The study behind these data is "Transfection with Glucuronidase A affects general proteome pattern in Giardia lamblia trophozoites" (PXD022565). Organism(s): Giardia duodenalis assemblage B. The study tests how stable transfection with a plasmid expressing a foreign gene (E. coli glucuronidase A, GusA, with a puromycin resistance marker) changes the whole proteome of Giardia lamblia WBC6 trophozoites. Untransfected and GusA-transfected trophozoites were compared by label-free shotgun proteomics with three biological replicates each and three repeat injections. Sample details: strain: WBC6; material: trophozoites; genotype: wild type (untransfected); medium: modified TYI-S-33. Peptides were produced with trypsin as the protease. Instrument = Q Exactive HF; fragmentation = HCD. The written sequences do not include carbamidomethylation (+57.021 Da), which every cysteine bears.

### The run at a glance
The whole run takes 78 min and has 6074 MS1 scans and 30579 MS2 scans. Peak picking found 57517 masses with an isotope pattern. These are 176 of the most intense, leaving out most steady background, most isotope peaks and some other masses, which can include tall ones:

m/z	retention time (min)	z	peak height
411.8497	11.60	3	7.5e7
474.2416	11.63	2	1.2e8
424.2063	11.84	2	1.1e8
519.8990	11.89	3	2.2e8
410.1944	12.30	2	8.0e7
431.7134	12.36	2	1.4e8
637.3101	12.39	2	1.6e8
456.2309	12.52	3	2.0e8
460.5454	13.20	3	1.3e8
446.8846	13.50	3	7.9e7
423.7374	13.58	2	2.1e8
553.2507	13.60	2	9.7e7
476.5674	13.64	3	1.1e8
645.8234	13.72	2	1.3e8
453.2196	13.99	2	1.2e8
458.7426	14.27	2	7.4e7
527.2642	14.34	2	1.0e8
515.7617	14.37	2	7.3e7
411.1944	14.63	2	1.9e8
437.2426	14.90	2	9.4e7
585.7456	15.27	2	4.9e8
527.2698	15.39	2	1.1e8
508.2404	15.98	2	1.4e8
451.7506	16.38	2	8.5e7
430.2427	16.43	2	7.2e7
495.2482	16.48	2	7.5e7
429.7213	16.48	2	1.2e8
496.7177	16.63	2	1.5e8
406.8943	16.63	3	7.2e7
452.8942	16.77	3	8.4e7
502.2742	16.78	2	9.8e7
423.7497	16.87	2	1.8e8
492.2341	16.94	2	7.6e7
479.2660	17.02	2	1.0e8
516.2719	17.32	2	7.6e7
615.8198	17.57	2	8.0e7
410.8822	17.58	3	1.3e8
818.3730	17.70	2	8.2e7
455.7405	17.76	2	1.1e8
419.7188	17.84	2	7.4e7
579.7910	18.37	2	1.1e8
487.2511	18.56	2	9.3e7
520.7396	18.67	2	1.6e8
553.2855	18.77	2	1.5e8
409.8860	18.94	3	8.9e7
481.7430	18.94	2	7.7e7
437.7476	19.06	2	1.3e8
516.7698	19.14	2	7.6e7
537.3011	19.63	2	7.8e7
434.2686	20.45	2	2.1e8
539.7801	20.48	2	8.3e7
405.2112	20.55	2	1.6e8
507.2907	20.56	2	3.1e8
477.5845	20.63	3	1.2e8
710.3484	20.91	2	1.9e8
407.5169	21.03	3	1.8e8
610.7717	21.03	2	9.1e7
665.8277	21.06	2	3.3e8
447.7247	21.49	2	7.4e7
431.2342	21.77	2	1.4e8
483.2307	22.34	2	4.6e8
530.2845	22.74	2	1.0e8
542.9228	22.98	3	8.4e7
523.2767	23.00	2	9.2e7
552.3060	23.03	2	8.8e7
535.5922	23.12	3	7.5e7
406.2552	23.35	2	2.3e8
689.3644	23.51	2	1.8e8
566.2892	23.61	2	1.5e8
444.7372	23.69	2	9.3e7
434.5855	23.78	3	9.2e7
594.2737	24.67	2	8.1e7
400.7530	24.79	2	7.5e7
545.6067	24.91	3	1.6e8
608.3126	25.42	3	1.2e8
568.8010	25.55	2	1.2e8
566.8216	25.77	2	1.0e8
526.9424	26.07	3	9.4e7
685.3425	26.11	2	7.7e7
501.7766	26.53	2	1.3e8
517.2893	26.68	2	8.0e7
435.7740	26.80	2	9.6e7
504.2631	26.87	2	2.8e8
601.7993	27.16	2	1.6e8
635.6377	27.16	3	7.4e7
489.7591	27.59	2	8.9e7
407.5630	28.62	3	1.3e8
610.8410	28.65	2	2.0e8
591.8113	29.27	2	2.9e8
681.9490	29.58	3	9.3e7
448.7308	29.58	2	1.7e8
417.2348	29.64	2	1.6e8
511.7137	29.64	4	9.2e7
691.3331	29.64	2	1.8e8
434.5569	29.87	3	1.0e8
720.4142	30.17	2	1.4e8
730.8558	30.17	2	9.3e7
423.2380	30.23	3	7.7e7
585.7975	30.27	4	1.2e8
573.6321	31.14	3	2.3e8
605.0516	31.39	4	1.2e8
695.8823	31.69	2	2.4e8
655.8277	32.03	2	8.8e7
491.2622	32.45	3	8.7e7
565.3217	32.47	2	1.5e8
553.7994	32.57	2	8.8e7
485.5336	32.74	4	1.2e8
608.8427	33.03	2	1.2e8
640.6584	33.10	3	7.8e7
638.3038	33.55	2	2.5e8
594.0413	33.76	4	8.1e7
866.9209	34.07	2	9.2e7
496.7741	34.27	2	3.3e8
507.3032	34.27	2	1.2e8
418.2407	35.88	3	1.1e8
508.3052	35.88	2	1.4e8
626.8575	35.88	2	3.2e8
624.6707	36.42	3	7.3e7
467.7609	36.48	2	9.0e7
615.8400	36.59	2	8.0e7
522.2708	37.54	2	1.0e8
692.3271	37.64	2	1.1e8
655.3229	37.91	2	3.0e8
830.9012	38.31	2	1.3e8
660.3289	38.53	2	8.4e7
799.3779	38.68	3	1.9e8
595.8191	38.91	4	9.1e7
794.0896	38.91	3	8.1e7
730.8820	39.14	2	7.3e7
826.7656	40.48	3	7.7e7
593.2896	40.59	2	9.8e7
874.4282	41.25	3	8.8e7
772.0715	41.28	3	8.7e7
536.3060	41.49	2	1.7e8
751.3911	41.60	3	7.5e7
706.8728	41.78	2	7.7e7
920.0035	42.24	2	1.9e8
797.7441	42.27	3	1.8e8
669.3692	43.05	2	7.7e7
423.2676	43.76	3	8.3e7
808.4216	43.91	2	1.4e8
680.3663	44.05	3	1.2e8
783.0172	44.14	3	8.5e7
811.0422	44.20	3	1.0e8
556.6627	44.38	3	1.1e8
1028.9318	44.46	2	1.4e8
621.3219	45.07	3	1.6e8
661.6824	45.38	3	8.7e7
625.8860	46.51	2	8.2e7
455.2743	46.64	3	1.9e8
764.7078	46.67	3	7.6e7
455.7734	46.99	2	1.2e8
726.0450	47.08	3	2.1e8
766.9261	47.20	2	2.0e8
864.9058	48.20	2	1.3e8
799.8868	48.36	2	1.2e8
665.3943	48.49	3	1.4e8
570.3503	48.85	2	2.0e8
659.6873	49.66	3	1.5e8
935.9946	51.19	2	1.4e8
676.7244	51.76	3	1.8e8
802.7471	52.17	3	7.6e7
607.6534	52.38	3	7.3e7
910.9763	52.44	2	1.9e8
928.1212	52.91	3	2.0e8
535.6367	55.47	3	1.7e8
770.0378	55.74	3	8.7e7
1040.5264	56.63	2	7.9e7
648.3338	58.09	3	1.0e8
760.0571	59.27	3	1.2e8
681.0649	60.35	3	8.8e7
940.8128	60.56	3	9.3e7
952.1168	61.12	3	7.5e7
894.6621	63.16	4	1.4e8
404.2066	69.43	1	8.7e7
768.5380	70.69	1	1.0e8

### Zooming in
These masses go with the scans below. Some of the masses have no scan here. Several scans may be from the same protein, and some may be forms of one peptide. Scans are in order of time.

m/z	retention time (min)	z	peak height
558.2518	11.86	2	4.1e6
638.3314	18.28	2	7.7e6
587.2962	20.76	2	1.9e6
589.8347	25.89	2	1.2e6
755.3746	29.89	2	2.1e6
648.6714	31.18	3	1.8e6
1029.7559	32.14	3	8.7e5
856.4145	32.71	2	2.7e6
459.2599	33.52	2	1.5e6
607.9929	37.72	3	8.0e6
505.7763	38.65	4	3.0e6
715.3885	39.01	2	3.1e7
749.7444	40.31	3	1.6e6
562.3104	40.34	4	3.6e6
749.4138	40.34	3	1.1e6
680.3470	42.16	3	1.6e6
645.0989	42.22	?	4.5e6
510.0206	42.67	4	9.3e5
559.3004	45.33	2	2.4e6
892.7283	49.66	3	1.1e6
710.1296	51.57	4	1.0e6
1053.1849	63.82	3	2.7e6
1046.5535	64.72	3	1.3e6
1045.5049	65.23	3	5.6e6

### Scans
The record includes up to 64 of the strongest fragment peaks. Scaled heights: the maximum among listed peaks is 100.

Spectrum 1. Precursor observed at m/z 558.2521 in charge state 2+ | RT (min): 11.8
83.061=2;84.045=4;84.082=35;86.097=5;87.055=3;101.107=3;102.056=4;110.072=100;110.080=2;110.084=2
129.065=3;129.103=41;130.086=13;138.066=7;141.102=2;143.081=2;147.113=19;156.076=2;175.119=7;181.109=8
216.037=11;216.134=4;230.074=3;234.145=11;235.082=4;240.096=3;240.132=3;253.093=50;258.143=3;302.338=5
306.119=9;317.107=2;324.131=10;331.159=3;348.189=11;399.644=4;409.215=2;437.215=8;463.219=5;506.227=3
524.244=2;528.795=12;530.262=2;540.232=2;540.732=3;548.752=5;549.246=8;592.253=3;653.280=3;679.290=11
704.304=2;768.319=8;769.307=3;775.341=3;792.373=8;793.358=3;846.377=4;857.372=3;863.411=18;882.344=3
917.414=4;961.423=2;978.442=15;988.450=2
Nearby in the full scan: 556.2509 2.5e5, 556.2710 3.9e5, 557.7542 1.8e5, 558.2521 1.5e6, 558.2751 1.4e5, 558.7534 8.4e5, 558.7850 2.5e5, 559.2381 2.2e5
Call: HDALSEDNSK (99%)
From: Coiled-coil protein (QR46_1836, A0A132NVP5)
Matched peaks: 110.072 -> H immonium, 253.093 -> b2, 129.103 -> y1-H2O, 84.082 -> K-NH3 immonium, 147.113 -> y1, 863.411 -> y8, 978.442 -> y9, 130.086 -> y1-NH3, 234.145 -> y2, 348.189 -> y3, 679.290 -> y6, 324.131 -> b3, 306.119 -> b3-H2O, 549.246 -> p-H2O 2+, 437.215 -> b4, 768.319 -> b7, 792.373 -> y7, 86.097 -> L/I immonium, 463.219 -> y4, 216.134 -> y2-H2O, 102.056 -> E immonium, 84.045 -> E-H2O immonium, 846.377 -> y8-NH3, 235.082 -> b2-H2O, 331.159 -> y3-NH3, 775.341 -> y7-NH3, 592.253 -> y5, 87.055 -> N immonium, 101.107 -> K immonium, 524.244 -> b5, 317.107 -> int DNS, 961.423 -> y9-NH3

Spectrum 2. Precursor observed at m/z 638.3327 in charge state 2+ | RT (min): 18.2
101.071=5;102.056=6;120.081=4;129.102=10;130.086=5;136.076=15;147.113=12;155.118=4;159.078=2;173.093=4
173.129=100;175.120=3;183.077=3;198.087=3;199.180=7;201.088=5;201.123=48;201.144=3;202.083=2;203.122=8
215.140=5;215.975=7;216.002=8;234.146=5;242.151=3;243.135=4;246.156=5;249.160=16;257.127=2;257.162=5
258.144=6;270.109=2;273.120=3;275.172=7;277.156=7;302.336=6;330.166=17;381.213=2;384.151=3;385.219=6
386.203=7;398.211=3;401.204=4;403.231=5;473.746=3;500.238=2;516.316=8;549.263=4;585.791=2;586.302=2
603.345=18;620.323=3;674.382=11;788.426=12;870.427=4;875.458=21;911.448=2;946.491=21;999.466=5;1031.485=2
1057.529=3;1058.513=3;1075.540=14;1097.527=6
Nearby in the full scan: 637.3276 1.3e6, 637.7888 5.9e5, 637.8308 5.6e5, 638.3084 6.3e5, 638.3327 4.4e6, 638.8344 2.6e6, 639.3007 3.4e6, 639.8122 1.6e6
Call: SLEASNASLQQK (99%)
From: Coiled-coil protein (QR46_1836, A0A132NVP5)
Matched peaks: 173.129 -> a2, 201.123 -> b2, 946.491 -> y9, 875.458 -> y8, 603.345 -> y5, 330.166 -> b3, 1075.540 -> y10, 147.113 -> y1, 788.426 -> y7, 674.382 -> y6, 129.102 -> y1-H2O, 516.316 -> y4, 386.203 -> y3-NH3, 275.172 -> y2, 385.219 -> y3-H2O, 258.144 -> y2-NH3, 102.056 -> E immonium, 403.231 -> y3, 130.086 -> y1-NH3, 201.088 -> int EA, 101.071 -> Q immonium, 215.140 -> int LE-CO, 257.162 -> y2-H2O, 173.093 -> int EA-CO, 243.135 -> int LE, 401.204 -> b4, 242.151 -> int LQ, 273.120 -> int ASN, 1058.513 -> y10-NH3, 183.077 -> int EA-H2O, 473.746 -> y9 2+, 1057.529 -> y10-H2O, 586.302 -> y11-NH3 2+, 159.078 -> int AS, 202.083 -> int SN

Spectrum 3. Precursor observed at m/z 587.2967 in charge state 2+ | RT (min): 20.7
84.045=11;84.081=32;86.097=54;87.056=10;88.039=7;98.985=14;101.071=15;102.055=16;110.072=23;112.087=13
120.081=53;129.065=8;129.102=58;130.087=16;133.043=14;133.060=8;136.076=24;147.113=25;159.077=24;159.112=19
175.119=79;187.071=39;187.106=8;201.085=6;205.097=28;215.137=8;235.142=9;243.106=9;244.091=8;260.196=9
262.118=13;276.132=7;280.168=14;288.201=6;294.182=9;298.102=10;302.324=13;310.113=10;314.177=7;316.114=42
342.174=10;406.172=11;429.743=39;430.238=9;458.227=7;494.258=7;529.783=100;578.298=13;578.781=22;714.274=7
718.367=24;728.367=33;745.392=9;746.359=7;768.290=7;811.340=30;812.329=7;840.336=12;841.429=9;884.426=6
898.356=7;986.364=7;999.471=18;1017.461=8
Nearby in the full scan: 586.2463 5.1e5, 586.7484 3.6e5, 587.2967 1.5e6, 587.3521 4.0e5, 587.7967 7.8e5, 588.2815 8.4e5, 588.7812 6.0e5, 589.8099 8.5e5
Call: DAEIGELRDR (99%)
From: Coiled-coil protein (QR46_1836, A0A132NVP5)
Matched peaks: 529.783 -> y9 2+, 175.119 -> y1, 86.097 -> L/I immonium, 316.114 -> b3, 429.743 -> y7 2+, 187.071 -> b2, 728.367 -> y6-NH3, 159.077 -> a2, 578.781 -> p-NH3 2+, 999.471 -> b9, 102.055 -> E immonium, 112.087 -> R-NH3 immonium, 84.045 -> E-H2O immonium, 298.102 -> b3-H2O, 745.392 -> y6, 88.039 -> a1, 201.085 -> int AE

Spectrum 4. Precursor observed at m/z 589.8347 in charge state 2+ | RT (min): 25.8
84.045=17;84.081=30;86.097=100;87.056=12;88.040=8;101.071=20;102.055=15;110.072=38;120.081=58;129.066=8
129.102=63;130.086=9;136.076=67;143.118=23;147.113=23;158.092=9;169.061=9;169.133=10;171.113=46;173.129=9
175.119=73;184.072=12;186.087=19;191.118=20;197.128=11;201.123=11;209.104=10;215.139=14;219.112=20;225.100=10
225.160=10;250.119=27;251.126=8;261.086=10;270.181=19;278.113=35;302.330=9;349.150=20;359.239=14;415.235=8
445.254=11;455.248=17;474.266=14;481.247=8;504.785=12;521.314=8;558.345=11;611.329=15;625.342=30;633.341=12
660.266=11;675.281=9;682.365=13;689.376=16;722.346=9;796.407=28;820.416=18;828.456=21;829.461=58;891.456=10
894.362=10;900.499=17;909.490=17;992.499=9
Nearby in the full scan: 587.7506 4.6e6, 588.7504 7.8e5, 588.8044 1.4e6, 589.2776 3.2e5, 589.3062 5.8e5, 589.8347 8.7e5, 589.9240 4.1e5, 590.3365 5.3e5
Call: VAVLNAHLADR (99%)
From: Coiled-coil protein (QR46_1836, A0A132NVP5)
Matched peaks: 86.097 -> L/I immonium, 175.119 -> y1, 171.113 -> b2, 110.072 -> H immonium, 796.407 -> y7, 143.118 -> a2, 270.181 -> b3, 455.248 -> y8 2+, 909.490 -> y8, 611.329 -> y5, 474.266 -> y4, 682.365 -> y6, 504.785 -> y9 2+, 87.056 -> N immonium, 158.092 -> y1-NH3, 88.040 -> D immonium

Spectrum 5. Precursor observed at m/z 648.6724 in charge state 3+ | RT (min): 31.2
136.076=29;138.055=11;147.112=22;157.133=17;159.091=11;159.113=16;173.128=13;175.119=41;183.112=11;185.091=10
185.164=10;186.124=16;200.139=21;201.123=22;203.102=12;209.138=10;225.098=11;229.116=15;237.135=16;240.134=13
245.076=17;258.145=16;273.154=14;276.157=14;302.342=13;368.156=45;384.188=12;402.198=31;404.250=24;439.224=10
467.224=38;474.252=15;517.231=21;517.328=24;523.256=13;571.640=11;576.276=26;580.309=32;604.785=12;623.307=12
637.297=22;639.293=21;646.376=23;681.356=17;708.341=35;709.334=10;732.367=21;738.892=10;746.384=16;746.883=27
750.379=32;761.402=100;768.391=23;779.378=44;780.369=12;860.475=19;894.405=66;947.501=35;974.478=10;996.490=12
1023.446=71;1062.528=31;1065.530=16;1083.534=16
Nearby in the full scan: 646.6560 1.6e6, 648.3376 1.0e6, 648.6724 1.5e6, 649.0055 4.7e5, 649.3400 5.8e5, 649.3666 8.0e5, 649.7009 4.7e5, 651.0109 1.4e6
Call: TEHVITSLDSVDEIKEK with an M+1 precursor (99%)
Matched peaks: 761.402 -> y6, 368.156 -> b3, 467.224 -> b4, 947.501 -> y8, 580.309 -> b5, 750.379 -> b7-H2O, 1062.528 -> y9, 404.250 -> y3, 517.328 -> y4, 768.391 -> b7, 646.376 -> y5, 201.123 -> int SL, 147.112 -> y1, 860.475 -> y7, 245.076 -> int DE, 681.356 -> b6, 1065.530 -> b10-H2O, 258.145 -> y2-H2O, 237.135 -> int HV, 1083.534 -> b10, 229.116 -> int LD, 474.252 -> y8 2+, 276.157 -> y2, 523.256 -> y9-NH3 2+, 173.128 -> int SL-CO, 623.307 -> y11-NH3 2+, 996.490 -> b9, 203.102 -> a2, 183.112 -> int SL-H2O, 571.640 -> y15 3+, 738.892 -> y13 2+, 209.138 -> int HV-CO

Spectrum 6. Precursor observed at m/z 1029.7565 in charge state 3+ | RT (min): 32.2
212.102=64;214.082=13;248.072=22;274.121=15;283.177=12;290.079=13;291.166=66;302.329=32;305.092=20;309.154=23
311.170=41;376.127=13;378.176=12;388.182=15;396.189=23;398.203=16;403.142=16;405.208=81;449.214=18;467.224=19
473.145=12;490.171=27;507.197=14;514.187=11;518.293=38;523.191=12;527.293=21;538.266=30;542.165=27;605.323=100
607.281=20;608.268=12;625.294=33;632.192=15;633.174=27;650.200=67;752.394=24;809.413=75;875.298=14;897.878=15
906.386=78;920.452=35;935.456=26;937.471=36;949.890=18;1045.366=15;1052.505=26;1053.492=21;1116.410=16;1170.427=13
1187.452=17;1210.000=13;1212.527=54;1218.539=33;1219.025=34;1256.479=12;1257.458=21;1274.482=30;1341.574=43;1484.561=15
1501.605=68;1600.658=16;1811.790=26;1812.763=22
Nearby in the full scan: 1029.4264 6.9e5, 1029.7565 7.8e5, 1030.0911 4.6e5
Call: unassigned

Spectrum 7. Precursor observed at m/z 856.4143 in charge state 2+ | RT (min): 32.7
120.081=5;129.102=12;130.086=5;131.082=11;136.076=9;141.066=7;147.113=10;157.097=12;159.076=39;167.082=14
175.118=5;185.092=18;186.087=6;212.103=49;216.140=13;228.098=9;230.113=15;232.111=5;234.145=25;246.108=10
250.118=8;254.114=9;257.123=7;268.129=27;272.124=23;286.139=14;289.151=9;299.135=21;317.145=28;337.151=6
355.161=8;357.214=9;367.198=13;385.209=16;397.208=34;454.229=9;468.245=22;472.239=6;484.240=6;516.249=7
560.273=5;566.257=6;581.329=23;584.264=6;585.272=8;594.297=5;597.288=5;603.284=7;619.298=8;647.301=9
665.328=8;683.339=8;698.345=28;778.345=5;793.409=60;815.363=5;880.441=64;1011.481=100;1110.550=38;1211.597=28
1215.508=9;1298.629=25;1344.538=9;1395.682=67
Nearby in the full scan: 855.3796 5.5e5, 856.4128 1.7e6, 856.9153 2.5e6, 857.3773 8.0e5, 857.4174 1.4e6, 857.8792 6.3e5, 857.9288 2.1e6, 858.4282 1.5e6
Call: ASASPSTVMSPDLAYSK (99%)
From: Coiled-coil protein (QR46_1836, A0A132NVP5)
Matched peaks: 1011.481 -> y9, 1395.682 -> y13, 880.441 -> y8, 793.409 -> y7, 212.103 -> b3-H2O, 159.076 -> b2, 1110.550 -> y10, 397.208 -> y3, 317.145 -> b4, 698.345 -> y13 2+, 1211.597 -> y11, 268.129 -> int PST-H2O, 1298.629 -> y12, 234.145 -> y2, 272.124 -> int SPS, 581.329 -> y5, 468.245 -> y4, 299.135 -> b4-H2O, 185.092 -> int SP, 385.209 -> int PSTV, 230.113 -> b3, 286.139 -> int PST, 167.082 -> int SP-H2O, 157.097 -> int SP-CO, 129.102 -> y1-H2O, 131.082 -> a2, 147.113 -> y1, 246.108 -> int SAS, 289.151 -> a4, 254.114 -> int SPS-H2O, 136.076 -> Y immonium, 228.098 -> int SAS-H2O, 647.301 -> int PDLAYS, 683.339 -> b8-H2O, 603.284 -> int PSTVMS, 141.066 -> b2-H2O, 516.249 -> int PSTVM, 584.264 -> b7-H2O, 130.086 -> y1-NH3, 560.273 -> int PDLAY

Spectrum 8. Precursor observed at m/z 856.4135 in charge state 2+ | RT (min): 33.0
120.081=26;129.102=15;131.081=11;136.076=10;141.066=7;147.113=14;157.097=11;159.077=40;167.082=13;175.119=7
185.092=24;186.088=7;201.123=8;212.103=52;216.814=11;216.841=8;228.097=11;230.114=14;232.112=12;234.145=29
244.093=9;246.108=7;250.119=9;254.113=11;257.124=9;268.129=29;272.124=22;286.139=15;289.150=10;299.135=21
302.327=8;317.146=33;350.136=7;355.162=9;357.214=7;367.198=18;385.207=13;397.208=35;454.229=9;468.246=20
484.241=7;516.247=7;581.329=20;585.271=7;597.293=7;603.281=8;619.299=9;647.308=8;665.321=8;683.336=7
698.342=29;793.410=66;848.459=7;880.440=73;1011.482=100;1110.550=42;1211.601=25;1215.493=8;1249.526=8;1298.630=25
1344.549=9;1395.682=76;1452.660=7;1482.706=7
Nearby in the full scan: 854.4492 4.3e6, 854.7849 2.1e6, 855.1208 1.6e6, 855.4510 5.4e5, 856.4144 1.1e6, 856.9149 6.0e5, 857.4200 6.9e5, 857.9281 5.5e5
The same precursor as scan 7 and at about the same time. Shared peaks include that scan's y7, y8, y9, y10, y11, y12, y13 and y13 2+.
Call: ASASPSTVMSPDLAYSK (99%)
From: Coiled-coil protein (QR46_1836, A0A132NVP5)
Matched peaks: 1011.482 -> y9, 1395.682 -> y13, 880.440 -> y8, 793.410 -> y7, 212.103 -> b3-H2O, 1110.550 -> y10, 159.077 -> b2, 397.208 -> y3, 317.146 -> b4, 268.129 -> int PST-H2O, 698.342 -> y13 2+, 234.145 -> y2, 1298.630 -> y12, 1211.601 -> y11, 185.092 -> int SP, 272.124 -> int SPS, 299.135 -> b4-H2O, 581.329 -> y5, 468.246 -> y4, 129.102 -> y1-H2O, 286.139 -> int PST, 147.113 -> y1, 230.114 -> b3, 385.207 -> int PSTV, 167.082 -> int SP-H2O, 228.097 -> int SAS-H2O, 254.113 -> int SPS-H2O, 131.081 -> a2, 157.097 -> int SP-CO, 136.076 -> Y immonium, 289.150 -> a4, 201.123 -> int TV, 603.281 -> int PSTVMS, 647.308 -> int PDLAYS, 141.066 -> b2-H2O, 246.108 -> int SAS, 597.293 -> y11-H2O 2+, 683.336 -> b8-H2O, 516.247 -> int PSTVM, 1482.706 -> y14

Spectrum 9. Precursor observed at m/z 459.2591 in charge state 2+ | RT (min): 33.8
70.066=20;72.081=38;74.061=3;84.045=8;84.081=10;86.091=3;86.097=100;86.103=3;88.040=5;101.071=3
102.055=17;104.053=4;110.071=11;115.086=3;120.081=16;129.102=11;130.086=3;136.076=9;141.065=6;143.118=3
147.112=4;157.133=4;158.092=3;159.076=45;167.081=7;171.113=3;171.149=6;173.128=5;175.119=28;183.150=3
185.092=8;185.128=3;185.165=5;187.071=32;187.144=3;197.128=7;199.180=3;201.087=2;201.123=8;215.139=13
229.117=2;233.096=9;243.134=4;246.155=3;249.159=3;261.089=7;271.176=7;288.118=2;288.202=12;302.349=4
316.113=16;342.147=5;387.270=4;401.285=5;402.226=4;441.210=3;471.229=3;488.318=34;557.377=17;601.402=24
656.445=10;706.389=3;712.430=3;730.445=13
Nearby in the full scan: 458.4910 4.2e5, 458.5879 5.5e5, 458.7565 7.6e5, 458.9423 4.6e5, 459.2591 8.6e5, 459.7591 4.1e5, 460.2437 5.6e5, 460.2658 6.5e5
Call: DAEISLLR with an M+1 precursor (99%)
From: Coiled-coil protein (QR46_1836, A0A132NVP5)
Matched peaks: 86.097 -> L/I immonium, 159.076 -> a2, 488.318 -> y4, 187.071 -> b2, 175.119 -> y1, 601.402 -> y5, 102.055 -> E immonium, 316.113 -> b3, 730.445 -> y6, 215.139 -> int EI-CO, 288.202 -> y2, 201.123 -> int IS, 84.045 -> E-H2O immonium, 271.176 -> y2-NH3, 173.128 -> int IS-CO, 88.040 -> a1, 401.285 -> y3, 243.134 -> int EI, 158.092 -> y1-NH3, 712.430 -> y6-H2O, 288.118 -> a3, 201.087 -> int AE

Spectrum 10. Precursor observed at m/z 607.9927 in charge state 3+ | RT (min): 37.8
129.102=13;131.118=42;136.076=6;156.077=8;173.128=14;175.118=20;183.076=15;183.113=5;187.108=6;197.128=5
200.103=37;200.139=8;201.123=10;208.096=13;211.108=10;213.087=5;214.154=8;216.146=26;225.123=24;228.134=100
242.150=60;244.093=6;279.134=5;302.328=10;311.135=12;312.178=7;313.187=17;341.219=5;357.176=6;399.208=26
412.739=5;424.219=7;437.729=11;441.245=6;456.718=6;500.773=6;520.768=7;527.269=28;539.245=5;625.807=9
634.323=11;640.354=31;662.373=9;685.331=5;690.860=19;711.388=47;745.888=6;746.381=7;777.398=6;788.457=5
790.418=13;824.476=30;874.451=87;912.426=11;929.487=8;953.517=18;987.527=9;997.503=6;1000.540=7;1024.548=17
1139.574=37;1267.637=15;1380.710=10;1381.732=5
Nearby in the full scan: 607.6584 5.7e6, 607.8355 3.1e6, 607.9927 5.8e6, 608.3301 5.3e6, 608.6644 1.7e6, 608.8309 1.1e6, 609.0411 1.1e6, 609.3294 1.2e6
Call: LQAQLQDAELALQSHR with an M+1 precursor (99%)
From: Coiled-coil protein (QR46_1836, A0A132NVP5)
Matched peaks: 242.150 -> b2, 711.388 -> y6, 200.103 -> int QA, 1139.574 -> y10, 640.354 -> y5, 824.476 -> y7, 527.269 -> y4, 399.208 -> y3, 225.123 -> b2-NH3, 175.118 -> y1, 690.860 -> y12 2+, 953.517 -> y8, 1024.548 -> y9, 313.187 -> b3, 1267.637 -> y11, 790.418 -> y14 2+, 634.323 -> y11 2+, 1380.710 -> y12, 625.807 -> y11-NH3 2+, 214.154 -> a2, 424.219 -> b4-NH3, 746.381 -> y13-NH3 2+, 312.178 -> y2, 244.093 -> int QD, 357.176 -> int LQD, 745.888 -> y13-H2O 2+, 441.245 -> b4, 997.503 -> b9, 412.739 -> y7 2+

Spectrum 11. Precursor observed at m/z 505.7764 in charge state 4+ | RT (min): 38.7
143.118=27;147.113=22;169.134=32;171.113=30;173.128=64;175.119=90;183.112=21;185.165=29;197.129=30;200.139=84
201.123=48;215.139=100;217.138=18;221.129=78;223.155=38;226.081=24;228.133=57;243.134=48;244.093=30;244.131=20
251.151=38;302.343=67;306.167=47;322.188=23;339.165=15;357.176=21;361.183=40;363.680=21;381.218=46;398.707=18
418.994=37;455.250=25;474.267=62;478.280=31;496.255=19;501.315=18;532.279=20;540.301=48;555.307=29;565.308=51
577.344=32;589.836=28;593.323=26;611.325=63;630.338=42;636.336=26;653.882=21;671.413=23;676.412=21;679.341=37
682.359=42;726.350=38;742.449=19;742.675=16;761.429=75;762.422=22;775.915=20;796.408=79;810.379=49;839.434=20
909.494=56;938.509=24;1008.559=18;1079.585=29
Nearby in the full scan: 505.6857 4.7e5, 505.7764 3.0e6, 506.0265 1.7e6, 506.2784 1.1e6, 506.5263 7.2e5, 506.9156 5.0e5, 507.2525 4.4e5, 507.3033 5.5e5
Relative to scan 4, the neutral mass is about 841.42 Da heavier. Shared peaks include that scan's y1, y4, y5, y6, y7, y8 and y8 2+.
Call: IENLEDKVAVLNAHLADR (99%)
From: Coiled-coil protein (QR46_1836, A0A132NVP5)
Matched peaks: 215.139 -> a2, 175.119 -> y1, 796.408 -> y7, 611.325 -> y5, 474.267 -> y4, 909.494 -> y8, 243.134 -> b2, 540.301 -> y10 2+, 306.167 -> y5 2+, 682.359 -> y6, 361.183 -> y3, 555.307 -> y15 3+, 1079.585 -> y10, 589.836 -> y11 2+, 593.323 -> y16 3+, 636.336 -> y17 3+, 455.250 -> y8 2+, 322.188 -> int AHL, 357.176 -> b3, 653.882 -> y12 2+, 775.915 -> y14 2+, 398.707 -> y7 2+, 1008.559 -> y9, 339.165 -> b3-H2O

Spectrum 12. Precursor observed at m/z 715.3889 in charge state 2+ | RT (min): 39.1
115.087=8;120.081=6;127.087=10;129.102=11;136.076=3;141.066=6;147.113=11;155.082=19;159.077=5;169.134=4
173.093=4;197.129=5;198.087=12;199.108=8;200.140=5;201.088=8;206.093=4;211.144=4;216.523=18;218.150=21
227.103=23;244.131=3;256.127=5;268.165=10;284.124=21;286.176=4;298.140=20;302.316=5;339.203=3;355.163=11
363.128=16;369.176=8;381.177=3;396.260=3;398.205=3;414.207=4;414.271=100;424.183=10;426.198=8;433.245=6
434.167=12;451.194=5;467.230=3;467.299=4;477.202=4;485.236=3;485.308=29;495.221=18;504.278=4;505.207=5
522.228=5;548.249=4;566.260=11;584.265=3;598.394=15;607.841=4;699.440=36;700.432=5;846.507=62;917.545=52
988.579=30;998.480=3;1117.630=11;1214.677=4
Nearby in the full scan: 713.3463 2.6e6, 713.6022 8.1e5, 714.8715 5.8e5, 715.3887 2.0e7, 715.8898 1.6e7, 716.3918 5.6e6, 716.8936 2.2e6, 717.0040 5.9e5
Call: GTGPEAAFTLAPVAK (99%)
Matched peaks: 414.271 -> y4, 846.507 -> y8, 917.545 -> y9, 699.440 -> y7, 988.579 -> y10, 485.308 -> y5, 227.103 -> int PE, 218.150 -> y2, 284.124 -> int GPE, 298.140 -> int PEA, 155.082 -> int GP, 495.221 -> b6-H2O, 598.394 -> y6, 198.087 -> b3-H2O, 129.102 -> y1-H2O, 566.260 -> b7-H2O, 1117.630 -> y11, 147.113 -> y1, 355.163 -> int GPEA, 424.183 -> b5-H2O, 127.087 -> int GP-CO, 268.165 -> int APV, 199.108 -> int PE-CO, 369.176 -> int PEAA, 201.088 -> int EA, 120.081 -> F immonium, 141.066 -> b2-H2O, 433.245 -> int AFTL, 200.140 -> y2-H2O, 256.127 -> int TGP, 197.129 -> int PV, 159.077 -> b2, 607.841 -> y12 2+, 169.134 -> int PV-CO, 286.176 -> int TLA, 173.093 -> int EA-CO, 1214.677 -> y12, 396.260 -> y4-H2O, 584.265 -> b7, 339.203 -> int APVA

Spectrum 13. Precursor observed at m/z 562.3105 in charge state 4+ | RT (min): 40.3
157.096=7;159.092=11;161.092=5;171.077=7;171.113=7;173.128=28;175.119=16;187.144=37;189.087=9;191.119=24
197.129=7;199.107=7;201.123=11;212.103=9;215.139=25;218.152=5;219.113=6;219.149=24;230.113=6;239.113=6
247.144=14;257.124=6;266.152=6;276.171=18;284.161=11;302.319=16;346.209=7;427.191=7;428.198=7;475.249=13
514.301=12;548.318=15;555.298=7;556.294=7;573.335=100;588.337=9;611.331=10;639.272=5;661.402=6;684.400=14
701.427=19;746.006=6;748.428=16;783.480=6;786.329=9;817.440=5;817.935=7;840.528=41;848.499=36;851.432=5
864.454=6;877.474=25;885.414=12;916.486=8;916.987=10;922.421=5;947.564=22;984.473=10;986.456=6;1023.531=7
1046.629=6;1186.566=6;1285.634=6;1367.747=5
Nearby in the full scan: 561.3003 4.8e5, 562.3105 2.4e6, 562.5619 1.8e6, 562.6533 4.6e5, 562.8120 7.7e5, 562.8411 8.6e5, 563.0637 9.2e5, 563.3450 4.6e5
Call: ITSLPTHESSFVVFKPSLTR (99%)
Matched peaks: 573.335 -> y5, 187.144 -> a2, 848.499 -> y7, 173.128 -> int SL-CO, 215.139 -> b2, 877.474 -> b16-NH3 2+, 219.149 -> int FV-CO, 947.564 -> y8, 701.427 -> y6, 276.171 -> y2, 175.119 -> y1, 247.144 -> int FV, 201.123 -> int SL, 284.161 -> b3-H2O, 916.987 -> y16 2+ M+1, 611.331 -> y16 3+, 189.087 -> int TS, 916.486 -> y16 2+, 171.113 -> int PT-CO, 197.129 -> b2-H2O, 199.107 -> int PT, 171.077 -> int TS-H2O, 817.935 -> y14 2+ M+1, 1046.629 -> y9, 239.113 -> int TH, 817.440 -> y14 2+, 639.272 -> int PTHESS, 161.092 -> int TS-CO, 1367.747 -> y12

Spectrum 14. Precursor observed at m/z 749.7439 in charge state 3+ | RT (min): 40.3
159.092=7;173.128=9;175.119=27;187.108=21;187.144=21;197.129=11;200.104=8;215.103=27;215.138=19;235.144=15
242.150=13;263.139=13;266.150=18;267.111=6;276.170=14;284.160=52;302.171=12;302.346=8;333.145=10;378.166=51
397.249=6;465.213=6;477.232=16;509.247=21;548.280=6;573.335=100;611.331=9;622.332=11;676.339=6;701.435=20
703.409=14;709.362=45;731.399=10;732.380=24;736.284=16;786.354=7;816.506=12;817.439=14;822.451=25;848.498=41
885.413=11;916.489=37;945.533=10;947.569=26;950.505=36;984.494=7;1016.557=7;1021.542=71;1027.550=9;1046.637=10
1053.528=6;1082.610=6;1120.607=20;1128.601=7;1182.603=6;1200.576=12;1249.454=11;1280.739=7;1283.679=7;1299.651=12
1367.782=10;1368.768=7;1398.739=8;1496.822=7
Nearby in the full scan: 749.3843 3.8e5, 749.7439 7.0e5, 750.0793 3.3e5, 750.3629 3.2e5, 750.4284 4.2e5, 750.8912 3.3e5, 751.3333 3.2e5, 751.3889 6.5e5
Call: ITSLPTHESSFVVFKPSLTR with an M+1 precursor (99%)
Matched peaks: 573.335 -> y5, 284.160 -> b3-H2O, 848.498 -> y7, 916.489 -> y16 2+, 175.119 -> y1, 947.569 -> y8, 187.144 -> a2, 701.435 -> y6, 215.138 -> b2, 276.170 -> y2, 817.439 -> y14 2+, 1299.651 -> b12, 1200.576 -> b11, 302.171 -> b3, 197.129 -> b2-H2O, 1046.637 -> y9, 1367.782 -> y12, 1027.550 -> b19-H2O 2+, 1398.739 -> b13, 1280.739 -> y11, 1016.557 -> y18 2+, 1496.822 -> y13, 397.249 -> b4-H2O, 465.213 -> int PTHE, 267.111 -> int HE, 1053.528 -> b10

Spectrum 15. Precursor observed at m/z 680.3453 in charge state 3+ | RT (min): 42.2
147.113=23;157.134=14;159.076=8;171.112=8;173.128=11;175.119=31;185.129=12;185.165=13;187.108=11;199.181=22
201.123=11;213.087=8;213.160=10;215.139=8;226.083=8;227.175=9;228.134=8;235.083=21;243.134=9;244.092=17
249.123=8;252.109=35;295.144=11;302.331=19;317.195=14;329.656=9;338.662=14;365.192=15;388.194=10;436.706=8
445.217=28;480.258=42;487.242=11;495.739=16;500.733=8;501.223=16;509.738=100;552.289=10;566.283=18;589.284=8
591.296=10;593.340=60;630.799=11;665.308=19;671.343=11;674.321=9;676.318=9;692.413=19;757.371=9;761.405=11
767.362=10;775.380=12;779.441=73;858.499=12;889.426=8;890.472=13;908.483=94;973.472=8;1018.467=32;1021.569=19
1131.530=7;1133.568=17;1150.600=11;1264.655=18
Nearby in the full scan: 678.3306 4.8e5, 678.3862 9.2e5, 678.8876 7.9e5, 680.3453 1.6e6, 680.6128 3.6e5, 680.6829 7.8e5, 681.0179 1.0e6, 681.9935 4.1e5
Call: NHLSHSVNEIESVIYAAR (99%)
Matched peaks: 509.738 -> b9 2+, 908.483 -> y8, 779.441 -> y7, 593.340 -> y5, 480.258 -> y4, 252.109 -> b2, 1018.467 -> b9, 175.119 -> y1, 445.217 -> b8 2+, 235.083 -> b2-NH3, 665.308 -> b12-H2O 2+, 1021.569 -> y9, 692.413 -> y6, 566.283 -> b10 2+, 1264.655 -> y11, 244.092 -> int NE, 1133.568 -> y10-NH3, 501.223 -> b9-NH3 2+, 365.192 -> b3, 338.662 -> b6 2+, 317.195 -> y3, 890.472 -> y8-H2O, 185.165 -> int VI-CO, 775.380 -> b7, 630.799 -> b11 2+, 187.108 -> int SV, 1150.600 -> y10, 201.123 -> int LS, 295.144 -> b5 2+, 173.128 -> int LS-CO, 388.194 -> b7 2+, 213.160 -> int VI, 676.318 -> b6, 674.321 -> b12 2+, 757.371 -> b7-H2O, 243.134 -> int EI, 329.656 -> b6-H2O 2+, 436.706 -> b8-NH3 2+, 589.284 -> b5, 500.733 -> b9-H2O 2+, 889.426 -> b8, 215.139 -> int EI-CO, 226.083 -> int NE-H2O

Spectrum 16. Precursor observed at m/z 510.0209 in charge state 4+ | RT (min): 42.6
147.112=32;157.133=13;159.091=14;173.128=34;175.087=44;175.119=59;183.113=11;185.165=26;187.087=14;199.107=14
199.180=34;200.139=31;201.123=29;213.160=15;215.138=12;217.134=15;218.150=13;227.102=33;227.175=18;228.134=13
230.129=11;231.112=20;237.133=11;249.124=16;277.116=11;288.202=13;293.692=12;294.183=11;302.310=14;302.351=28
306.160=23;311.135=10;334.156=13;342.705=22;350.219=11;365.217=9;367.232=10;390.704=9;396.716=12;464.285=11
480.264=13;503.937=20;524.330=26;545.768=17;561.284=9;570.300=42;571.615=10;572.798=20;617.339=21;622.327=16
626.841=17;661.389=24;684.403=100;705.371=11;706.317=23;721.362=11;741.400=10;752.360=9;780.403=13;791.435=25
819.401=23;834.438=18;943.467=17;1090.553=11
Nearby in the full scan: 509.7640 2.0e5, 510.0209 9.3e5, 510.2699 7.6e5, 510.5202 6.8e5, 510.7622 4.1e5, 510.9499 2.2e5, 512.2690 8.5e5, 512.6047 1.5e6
Call: ILVHANEGLFYYHSVFK (99%)
Matched peaks: 199.180 -> a2, 147.112 -> y1, 617.339 -> y5, 834.438 -> b8, 227.175 -> b2, 545.768 -> y8 2+, 943.467 -> y7, 780.403 -> y6, 294.183 -> y2, 390.704 -> y6 2+, 752.360 -> y12 2+

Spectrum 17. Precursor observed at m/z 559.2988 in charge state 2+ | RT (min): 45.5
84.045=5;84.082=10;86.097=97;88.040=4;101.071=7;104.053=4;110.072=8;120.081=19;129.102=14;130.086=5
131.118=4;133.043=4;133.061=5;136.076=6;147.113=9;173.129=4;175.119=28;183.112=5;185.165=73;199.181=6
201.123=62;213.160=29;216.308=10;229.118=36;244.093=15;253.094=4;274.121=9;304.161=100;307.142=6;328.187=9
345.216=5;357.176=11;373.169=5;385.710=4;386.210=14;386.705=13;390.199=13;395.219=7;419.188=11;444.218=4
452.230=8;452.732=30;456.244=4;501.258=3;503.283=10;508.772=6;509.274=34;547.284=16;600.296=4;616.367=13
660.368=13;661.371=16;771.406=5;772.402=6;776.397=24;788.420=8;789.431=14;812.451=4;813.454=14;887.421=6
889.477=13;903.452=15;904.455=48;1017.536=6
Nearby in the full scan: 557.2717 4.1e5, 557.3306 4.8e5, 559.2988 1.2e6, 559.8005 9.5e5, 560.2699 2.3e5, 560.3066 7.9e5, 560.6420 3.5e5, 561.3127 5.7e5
Call: DLLCLLNEK (99%)
From: Coiled-coil protein (QR46_1836, A0A132NVP5)
Matched peaks: 86.097 -> L/I immonium, 201.123 -> a2, 229.118 -> b2, 776.397 -> y6, 129.102 -> y1-H2O, 616.367 -> y5, 889.477 -> y7, 390.199 -> y3, 357.176 -> int LNE, 503.283 -> y4, 84.082 -> K-NH3 immonium, 147.113 -> y1, 84.045 -> E-H2O immonium, 373.169 -> y3-NH3, 130.086 -> y1-NH3, 88.040 -> a1, 133.043 -> C(cam) immonium

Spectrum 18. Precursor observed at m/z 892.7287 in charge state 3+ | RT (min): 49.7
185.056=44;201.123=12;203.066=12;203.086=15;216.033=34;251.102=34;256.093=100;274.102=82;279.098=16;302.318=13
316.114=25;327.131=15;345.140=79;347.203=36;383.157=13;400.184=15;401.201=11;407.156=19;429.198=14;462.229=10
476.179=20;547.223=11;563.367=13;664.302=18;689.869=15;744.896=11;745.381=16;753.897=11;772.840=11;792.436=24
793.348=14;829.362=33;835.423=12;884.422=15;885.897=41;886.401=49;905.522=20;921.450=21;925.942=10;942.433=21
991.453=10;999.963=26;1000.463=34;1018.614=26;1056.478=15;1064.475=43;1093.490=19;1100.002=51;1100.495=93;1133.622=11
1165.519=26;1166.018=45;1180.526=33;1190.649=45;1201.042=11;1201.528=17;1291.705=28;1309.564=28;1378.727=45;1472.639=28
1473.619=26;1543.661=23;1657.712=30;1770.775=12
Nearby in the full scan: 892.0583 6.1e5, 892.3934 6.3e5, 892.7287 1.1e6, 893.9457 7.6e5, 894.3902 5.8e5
Call: DSAAMAEDIINAYESGDKEAMDTAR with an M+2 precursor (99%)
Matched peaks: 256.093 -> b3-H2O, 1100.495 -> y20 2+ M+1, 274.102 -> b3, 345.140 -> b4, 1100.002 -> y20 2+, 886.401 -> y16 2+ M+1, 1166.018 -> y21 2+ M+1, 185.056 -> b2-H2O, 1064.475 -> y19 2+, 885.897 -> y16 2+, 347.203 -> y3, 1000.463 -> y18 2+ M+1, 1180.526 -> y11, 829.362 -> y15 2+, 1657.712 -> y15, 1472.639 -> y13, 1309.564 -> y12, 1165.519 -> y21 2+, 999.963 -> y18 2+, 316.114 -> int AED, 1543.661 -> y14, 921.450 -> y8, 942.433 -> y17 2+, 476.179 -> b5, 1093.490 -> y10, 664.302 -> y6, 203.086 -> int AM, 327.131 -> b4-H2O, 793.348 -> y7, 429.198 -> int AEDI, 203.066 -> b2, 1770.775 -> y16, 1201.042 -> y22 2+, 547.223 -> b6, 462.229 -> y4, 991.453 -> y18-NH3 2+

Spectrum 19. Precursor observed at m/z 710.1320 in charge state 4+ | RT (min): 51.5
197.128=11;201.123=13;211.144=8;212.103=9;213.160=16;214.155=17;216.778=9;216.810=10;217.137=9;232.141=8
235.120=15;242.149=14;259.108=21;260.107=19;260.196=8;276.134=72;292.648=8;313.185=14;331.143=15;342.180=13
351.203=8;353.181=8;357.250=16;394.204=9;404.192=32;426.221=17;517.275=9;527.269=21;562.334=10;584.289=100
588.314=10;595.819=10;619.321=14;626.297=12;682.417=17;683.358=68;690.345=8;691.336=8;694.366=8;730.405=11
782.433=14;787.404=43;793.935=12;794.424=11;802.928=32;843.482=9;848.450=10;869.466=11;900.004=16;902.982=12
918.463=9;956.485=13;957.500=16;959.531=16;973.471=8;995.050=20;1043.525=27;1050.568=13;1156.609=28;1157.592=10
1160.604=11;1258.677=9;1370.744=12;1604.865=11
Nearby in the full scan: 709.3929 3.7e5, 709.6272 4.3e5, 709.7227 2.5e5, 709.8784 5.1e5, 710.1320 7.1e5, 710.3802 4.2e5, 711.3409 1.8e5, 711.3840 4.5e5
Call: FQQLAMQALSLPHTIISSSVVGTGHGR with an M+2 precursor (99%)
Matched peaks: 584.289 -> y6, 276.134 -> b2, 683.358 -> y7, 802.928 -> y16 2+, 404.192 -> b3, 1156.609 -> y12, 1043.525 -> y11, 527.269 -> y5, 259.108 -> b2-NH3, 995.050 -> y20 2+, 260.107 -> int MQ, 426.221 -> y4, 214.155 -> int QL-CO, 959.531 -> y19 2+, 235.120 -> int PH, 331.143 -> int AMQ, 782.433 -> y8, 242.149 -> int QL, 313.185 -> int QLA, 201.123 -> int LS, 956.485 -> y10, 342.180 -> y7 2+, 1050.568 -> y21-NH3 2+, 1370.744 -> y14, 902.982 -> y18 2+, 793.935 -> y16-H2O 2+, 1604.865 -> y16, 869.466 -> y9, 794.424 -> y16-NH3 2+, 588.314 -> b5, 562.334 -> int PHTII, 918.463 -> b8, 517.275 -> b4, 292.648 -> y6 2+, 211.144 -> int LP, 232.141 -> y2

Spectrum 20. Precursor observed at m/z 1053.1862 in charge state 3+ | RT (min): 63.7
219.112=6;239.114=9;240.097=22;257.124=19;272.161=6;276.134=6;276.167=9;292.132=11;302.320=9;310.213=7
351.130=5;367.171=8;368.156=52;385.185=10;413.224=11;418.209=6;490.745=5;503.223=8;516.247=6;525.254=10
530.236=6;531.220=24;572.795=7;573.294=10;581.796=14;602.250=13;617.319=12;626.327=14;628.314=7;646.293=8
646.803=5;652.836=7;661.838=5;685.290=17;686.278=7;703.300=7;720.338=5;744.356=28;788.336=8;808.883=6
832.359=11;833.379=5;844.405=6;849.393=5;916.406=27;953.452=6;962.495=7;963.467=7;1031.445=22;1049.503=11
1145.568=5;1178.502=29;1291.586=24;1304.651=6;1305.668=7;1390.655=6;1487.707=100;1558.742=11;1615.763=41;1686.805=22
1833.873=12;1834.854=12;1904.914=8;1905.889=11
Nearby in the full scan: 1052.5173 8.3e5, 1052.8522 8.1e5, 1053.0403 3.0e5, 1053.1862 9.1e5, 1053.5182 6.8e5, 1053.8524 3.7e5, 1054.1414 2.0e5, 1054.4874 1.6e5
Call: QQQYATFLSLAAFAGAPVLFDQCSQHTR with an M+2 precursor (99%)
Matched peaks: 1487.707 -> y12, 368.156 -> b3-NH3, 1615.763 -> y14, 1178.502 -> y9, 744.356 -> y12 2+, 916.406 -> y7, 1291.586 -> y10, 531.220 -> b4-NH3, 240.097 -> b2-NH3, 1686.805 -> y15, 1031.445 -> y8, 257.124 -> b2, 602.250 -> b5-NH3, 1833.873 -> y16, 1558.742 -> y13, 413.224 -> y3, 1049.503 -> b9-H2O, 292.132 -> int QY, 385.185 -> b3, 276.167 -> y2, 239.114 -> b2-H2O, 1904.914 -> y17, 646.293 -> y10 2+, 367.171 -> b3-H2O, 628.314 -> y5, 703.300 -> b6-NH3, 963.467 -> b8-NH3, 310.213 -> int PVL, 219.112 -> int AF, 1390.655 -> y11, 276.134 -> int FAG, 1304.651 -> y24 2+, 272.161 -> int SLA, 530.236 -> b4-H2O, 849.393 -> b7-H2O, 720.338 -> b6

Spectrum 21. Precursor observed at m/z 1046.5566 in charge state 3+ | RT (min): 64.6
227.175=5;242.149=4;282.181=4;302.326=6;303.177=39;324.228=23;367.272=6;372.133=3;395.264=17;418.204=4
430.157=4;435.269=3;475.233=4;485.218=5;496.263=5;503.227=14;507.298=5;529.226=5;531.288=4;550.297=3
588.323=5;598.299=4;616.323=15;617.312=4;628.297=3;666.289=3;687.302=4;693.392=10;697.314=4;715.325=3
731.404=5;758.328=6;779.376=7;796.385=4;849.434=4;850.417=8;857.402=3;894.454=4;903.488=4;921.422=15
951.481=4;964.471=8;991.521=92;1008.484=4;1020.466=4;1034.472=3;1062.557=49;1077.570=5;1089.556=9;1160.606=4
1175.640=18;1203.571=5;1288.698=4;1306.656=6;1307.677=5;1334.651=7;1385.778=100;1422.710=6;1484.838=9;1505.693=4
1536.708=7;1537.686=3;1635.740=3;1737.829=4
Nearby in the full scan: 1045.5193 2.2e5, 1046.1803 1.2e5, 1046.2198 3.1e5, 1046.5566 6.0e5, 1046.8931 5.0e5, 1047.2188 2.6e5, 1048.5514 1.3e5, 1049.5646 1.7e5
Call: GCTALIYAASVRDADVVPLLASYSILDQR (90%)
From: Coiled-coil protein (QR46_1836, A0A132NVP5)
Matched peaks: 303.177 -> y2, 324.228 -> int PLL, 395.264 -> int PLLA, 503.227 -> b5, 964.471 -> y8-NH3, 850.417 -> b8, 779.376 -> b7, 731.404 -> y6, 485.218 -> b5-H2O, 418.204 -> y3, 531.288 -> y4, 598.299 -> b6-H2O, 1008.484 -> b10, 475.233 -> a5, 372.133 -> b4-H2O

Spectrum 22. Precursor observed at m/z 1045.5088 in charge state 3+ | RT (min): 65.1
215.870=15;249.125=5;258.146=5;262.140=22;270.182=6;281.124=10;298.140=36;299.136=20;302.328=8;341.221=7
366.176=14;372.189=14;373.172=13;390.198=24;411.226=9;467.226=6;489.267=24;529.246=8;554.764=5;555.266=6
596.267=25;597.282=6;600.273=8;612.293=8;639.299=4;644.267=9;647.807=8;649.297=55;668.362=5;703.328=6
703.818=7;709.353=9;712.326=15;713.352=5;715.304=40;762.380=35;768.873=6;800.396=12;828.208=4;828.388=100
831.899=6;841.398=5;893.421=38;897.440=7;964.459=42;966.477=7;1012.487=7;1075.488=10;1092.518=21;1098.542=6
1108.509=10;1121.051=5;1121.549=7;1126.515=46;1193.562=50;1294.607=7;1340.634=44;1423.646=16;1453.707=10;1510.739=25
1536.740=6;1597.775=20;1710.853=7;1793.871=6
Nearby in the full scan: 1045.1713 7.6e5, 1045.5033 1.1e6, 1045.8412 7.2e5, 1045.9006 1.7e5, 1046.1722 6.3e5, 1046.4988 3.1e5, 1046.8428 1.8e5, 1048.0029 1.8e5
Call: DLHYDALPSNPAELSGLFTQAMLCVQDK with an M+1 precursor (99%)
Matched peaks: 828.388 -> b7, 649.297 -> y5, 1193.562 -> y10, 1126.515 -> b10, 1340.634 -> y11, 964.459 -> y8, 715.304 -> b6, 893.421 -> y7, 298.140 -> int PAE, 762.380 -> y6, 1510.739 -> y13, 596.267 -> int PSNPAE, 489.267 -> y4, 390.198 -> y3, 262.140 -> y2, 1092.518 -> y9, 1597.775 -> y14, 299.136 -> int PSN, 1423.646 -> b13, 712.326 -> b13 2+, 372.189 -> y3-H2O, 366.176 -> b3, 373.172 -> y3-NH3, 800.396 -> a7, 281.124 -> int PSN-H2O, 1108.509 -> b10-H2O, 1453.707 -> y12, 1075.488 -> y9-NH3, 644.267 -> b5, 411.226 -> int PAEL, 612.293 -> b11 2+, 647.807 -> b12 2+, 1121.549 -> b21 2+ M+1, 897.440 -> b17 2+, 1294.607 -> b12, 703.818 -> b13-NH3 2+, 1710.853 -> y15, 831.899 -> b16-H2O 2+, 1536.740 -> b14, 597.282 -> y10 2+, 703.328 -> b13-H2O 2+, 768.873 -> b14 2+, 1793.871 -> b17, 467.226 -> int PSNPA, 249.125 -> int FT, 1121.051 -> b21 2+, 258.146 -> int LSG, 639.299 -> b12-NH3 2+

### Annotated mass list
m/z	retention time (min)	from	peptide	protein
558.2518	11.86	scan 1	HDALSEDNSK	Coiled-coil protein (A0A132NVP5)
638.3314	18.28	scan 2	SLEASNASLQQK	Coiled-coil protein (A0A132NVP5)
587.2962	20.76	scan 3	DAEIGELRDR	Coiled-coil protein (A0A132NVP5)
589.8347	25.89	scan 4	VAVLNAHLADR	Coiled-coil protein (A0A132NVP5)
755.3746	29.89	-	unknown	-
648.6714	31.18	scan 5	TEHVITSLDSVDEIKEK with an M+1 precursor	-
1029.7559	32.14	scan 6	unknown	-
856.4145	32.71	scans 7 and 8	ASASPSTVMSPDLAYSK	Coiled-coil protein (A0A132NVP5)
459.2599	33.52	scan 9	DAEISLLR with an M+1 precursor	Coiled-coil protein (A0A132NVP5)
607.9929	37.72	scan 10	LQAQLQDAELALQSHR with an M+1 precursor	Coiled-coil protein (A0A132NVP5)
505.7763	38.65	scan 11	IENLEDKVAVLNAHLADR	Coiled-coil protein (A0A132NVP5)
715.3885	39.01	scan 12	GTGPEAAFTLAPVAK	-
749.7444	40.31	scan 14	ITSLPTHESSFVVFKPSLTR with an M+1 precursor	-
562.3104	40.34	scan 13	ITSLPTHESSFVVFKPSLTR	-
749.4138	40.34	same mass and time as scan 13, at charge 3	ITSLPTHESSFVVFKPSLTR	-
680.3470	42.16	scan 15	NHLSHSVNEIESVIYAAR	-
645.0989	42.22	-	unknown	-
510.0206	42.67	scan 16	ILVHANEGLFYYHSVFK	-
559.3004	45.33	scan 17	DLLCLLNEK	Coiled-coil protein (A0A132NVP5)
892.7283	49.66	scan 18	DSAAMAEDIINAYESGDKEAMDTAR with an M+2 precursor	-
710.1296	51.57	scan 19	FQQLAMQALSLPHTIISSSVVGTGHGR with an M+2 precursor	-
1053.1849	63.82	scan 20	QQQYATFLSLAAFAGAPVLFDQCSQHTR with an M+2 precursor	-
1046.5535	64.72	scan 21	GCTALIYAASVRDADVVPLLASYSILDQR	Coiled-coil protein (A0A132NVP5)
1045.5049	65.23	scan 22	DLHYDALPSNPAELSGLFTQAMLCVQDK with an M+1 precursor	-

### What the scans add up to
- Scans 1, 2, 3, 4, 7, 8, 9, 10, 11, 17 and 21: 10 peptides of Coiled-coil protein (QR46_1836, A0A132NVP5). These scans cover residues 98-126, 669-678, 812-821, 1064-1071, 1082-1090, 1185-1202, 1209-1224 and 1248-1276 of its 1356 residues.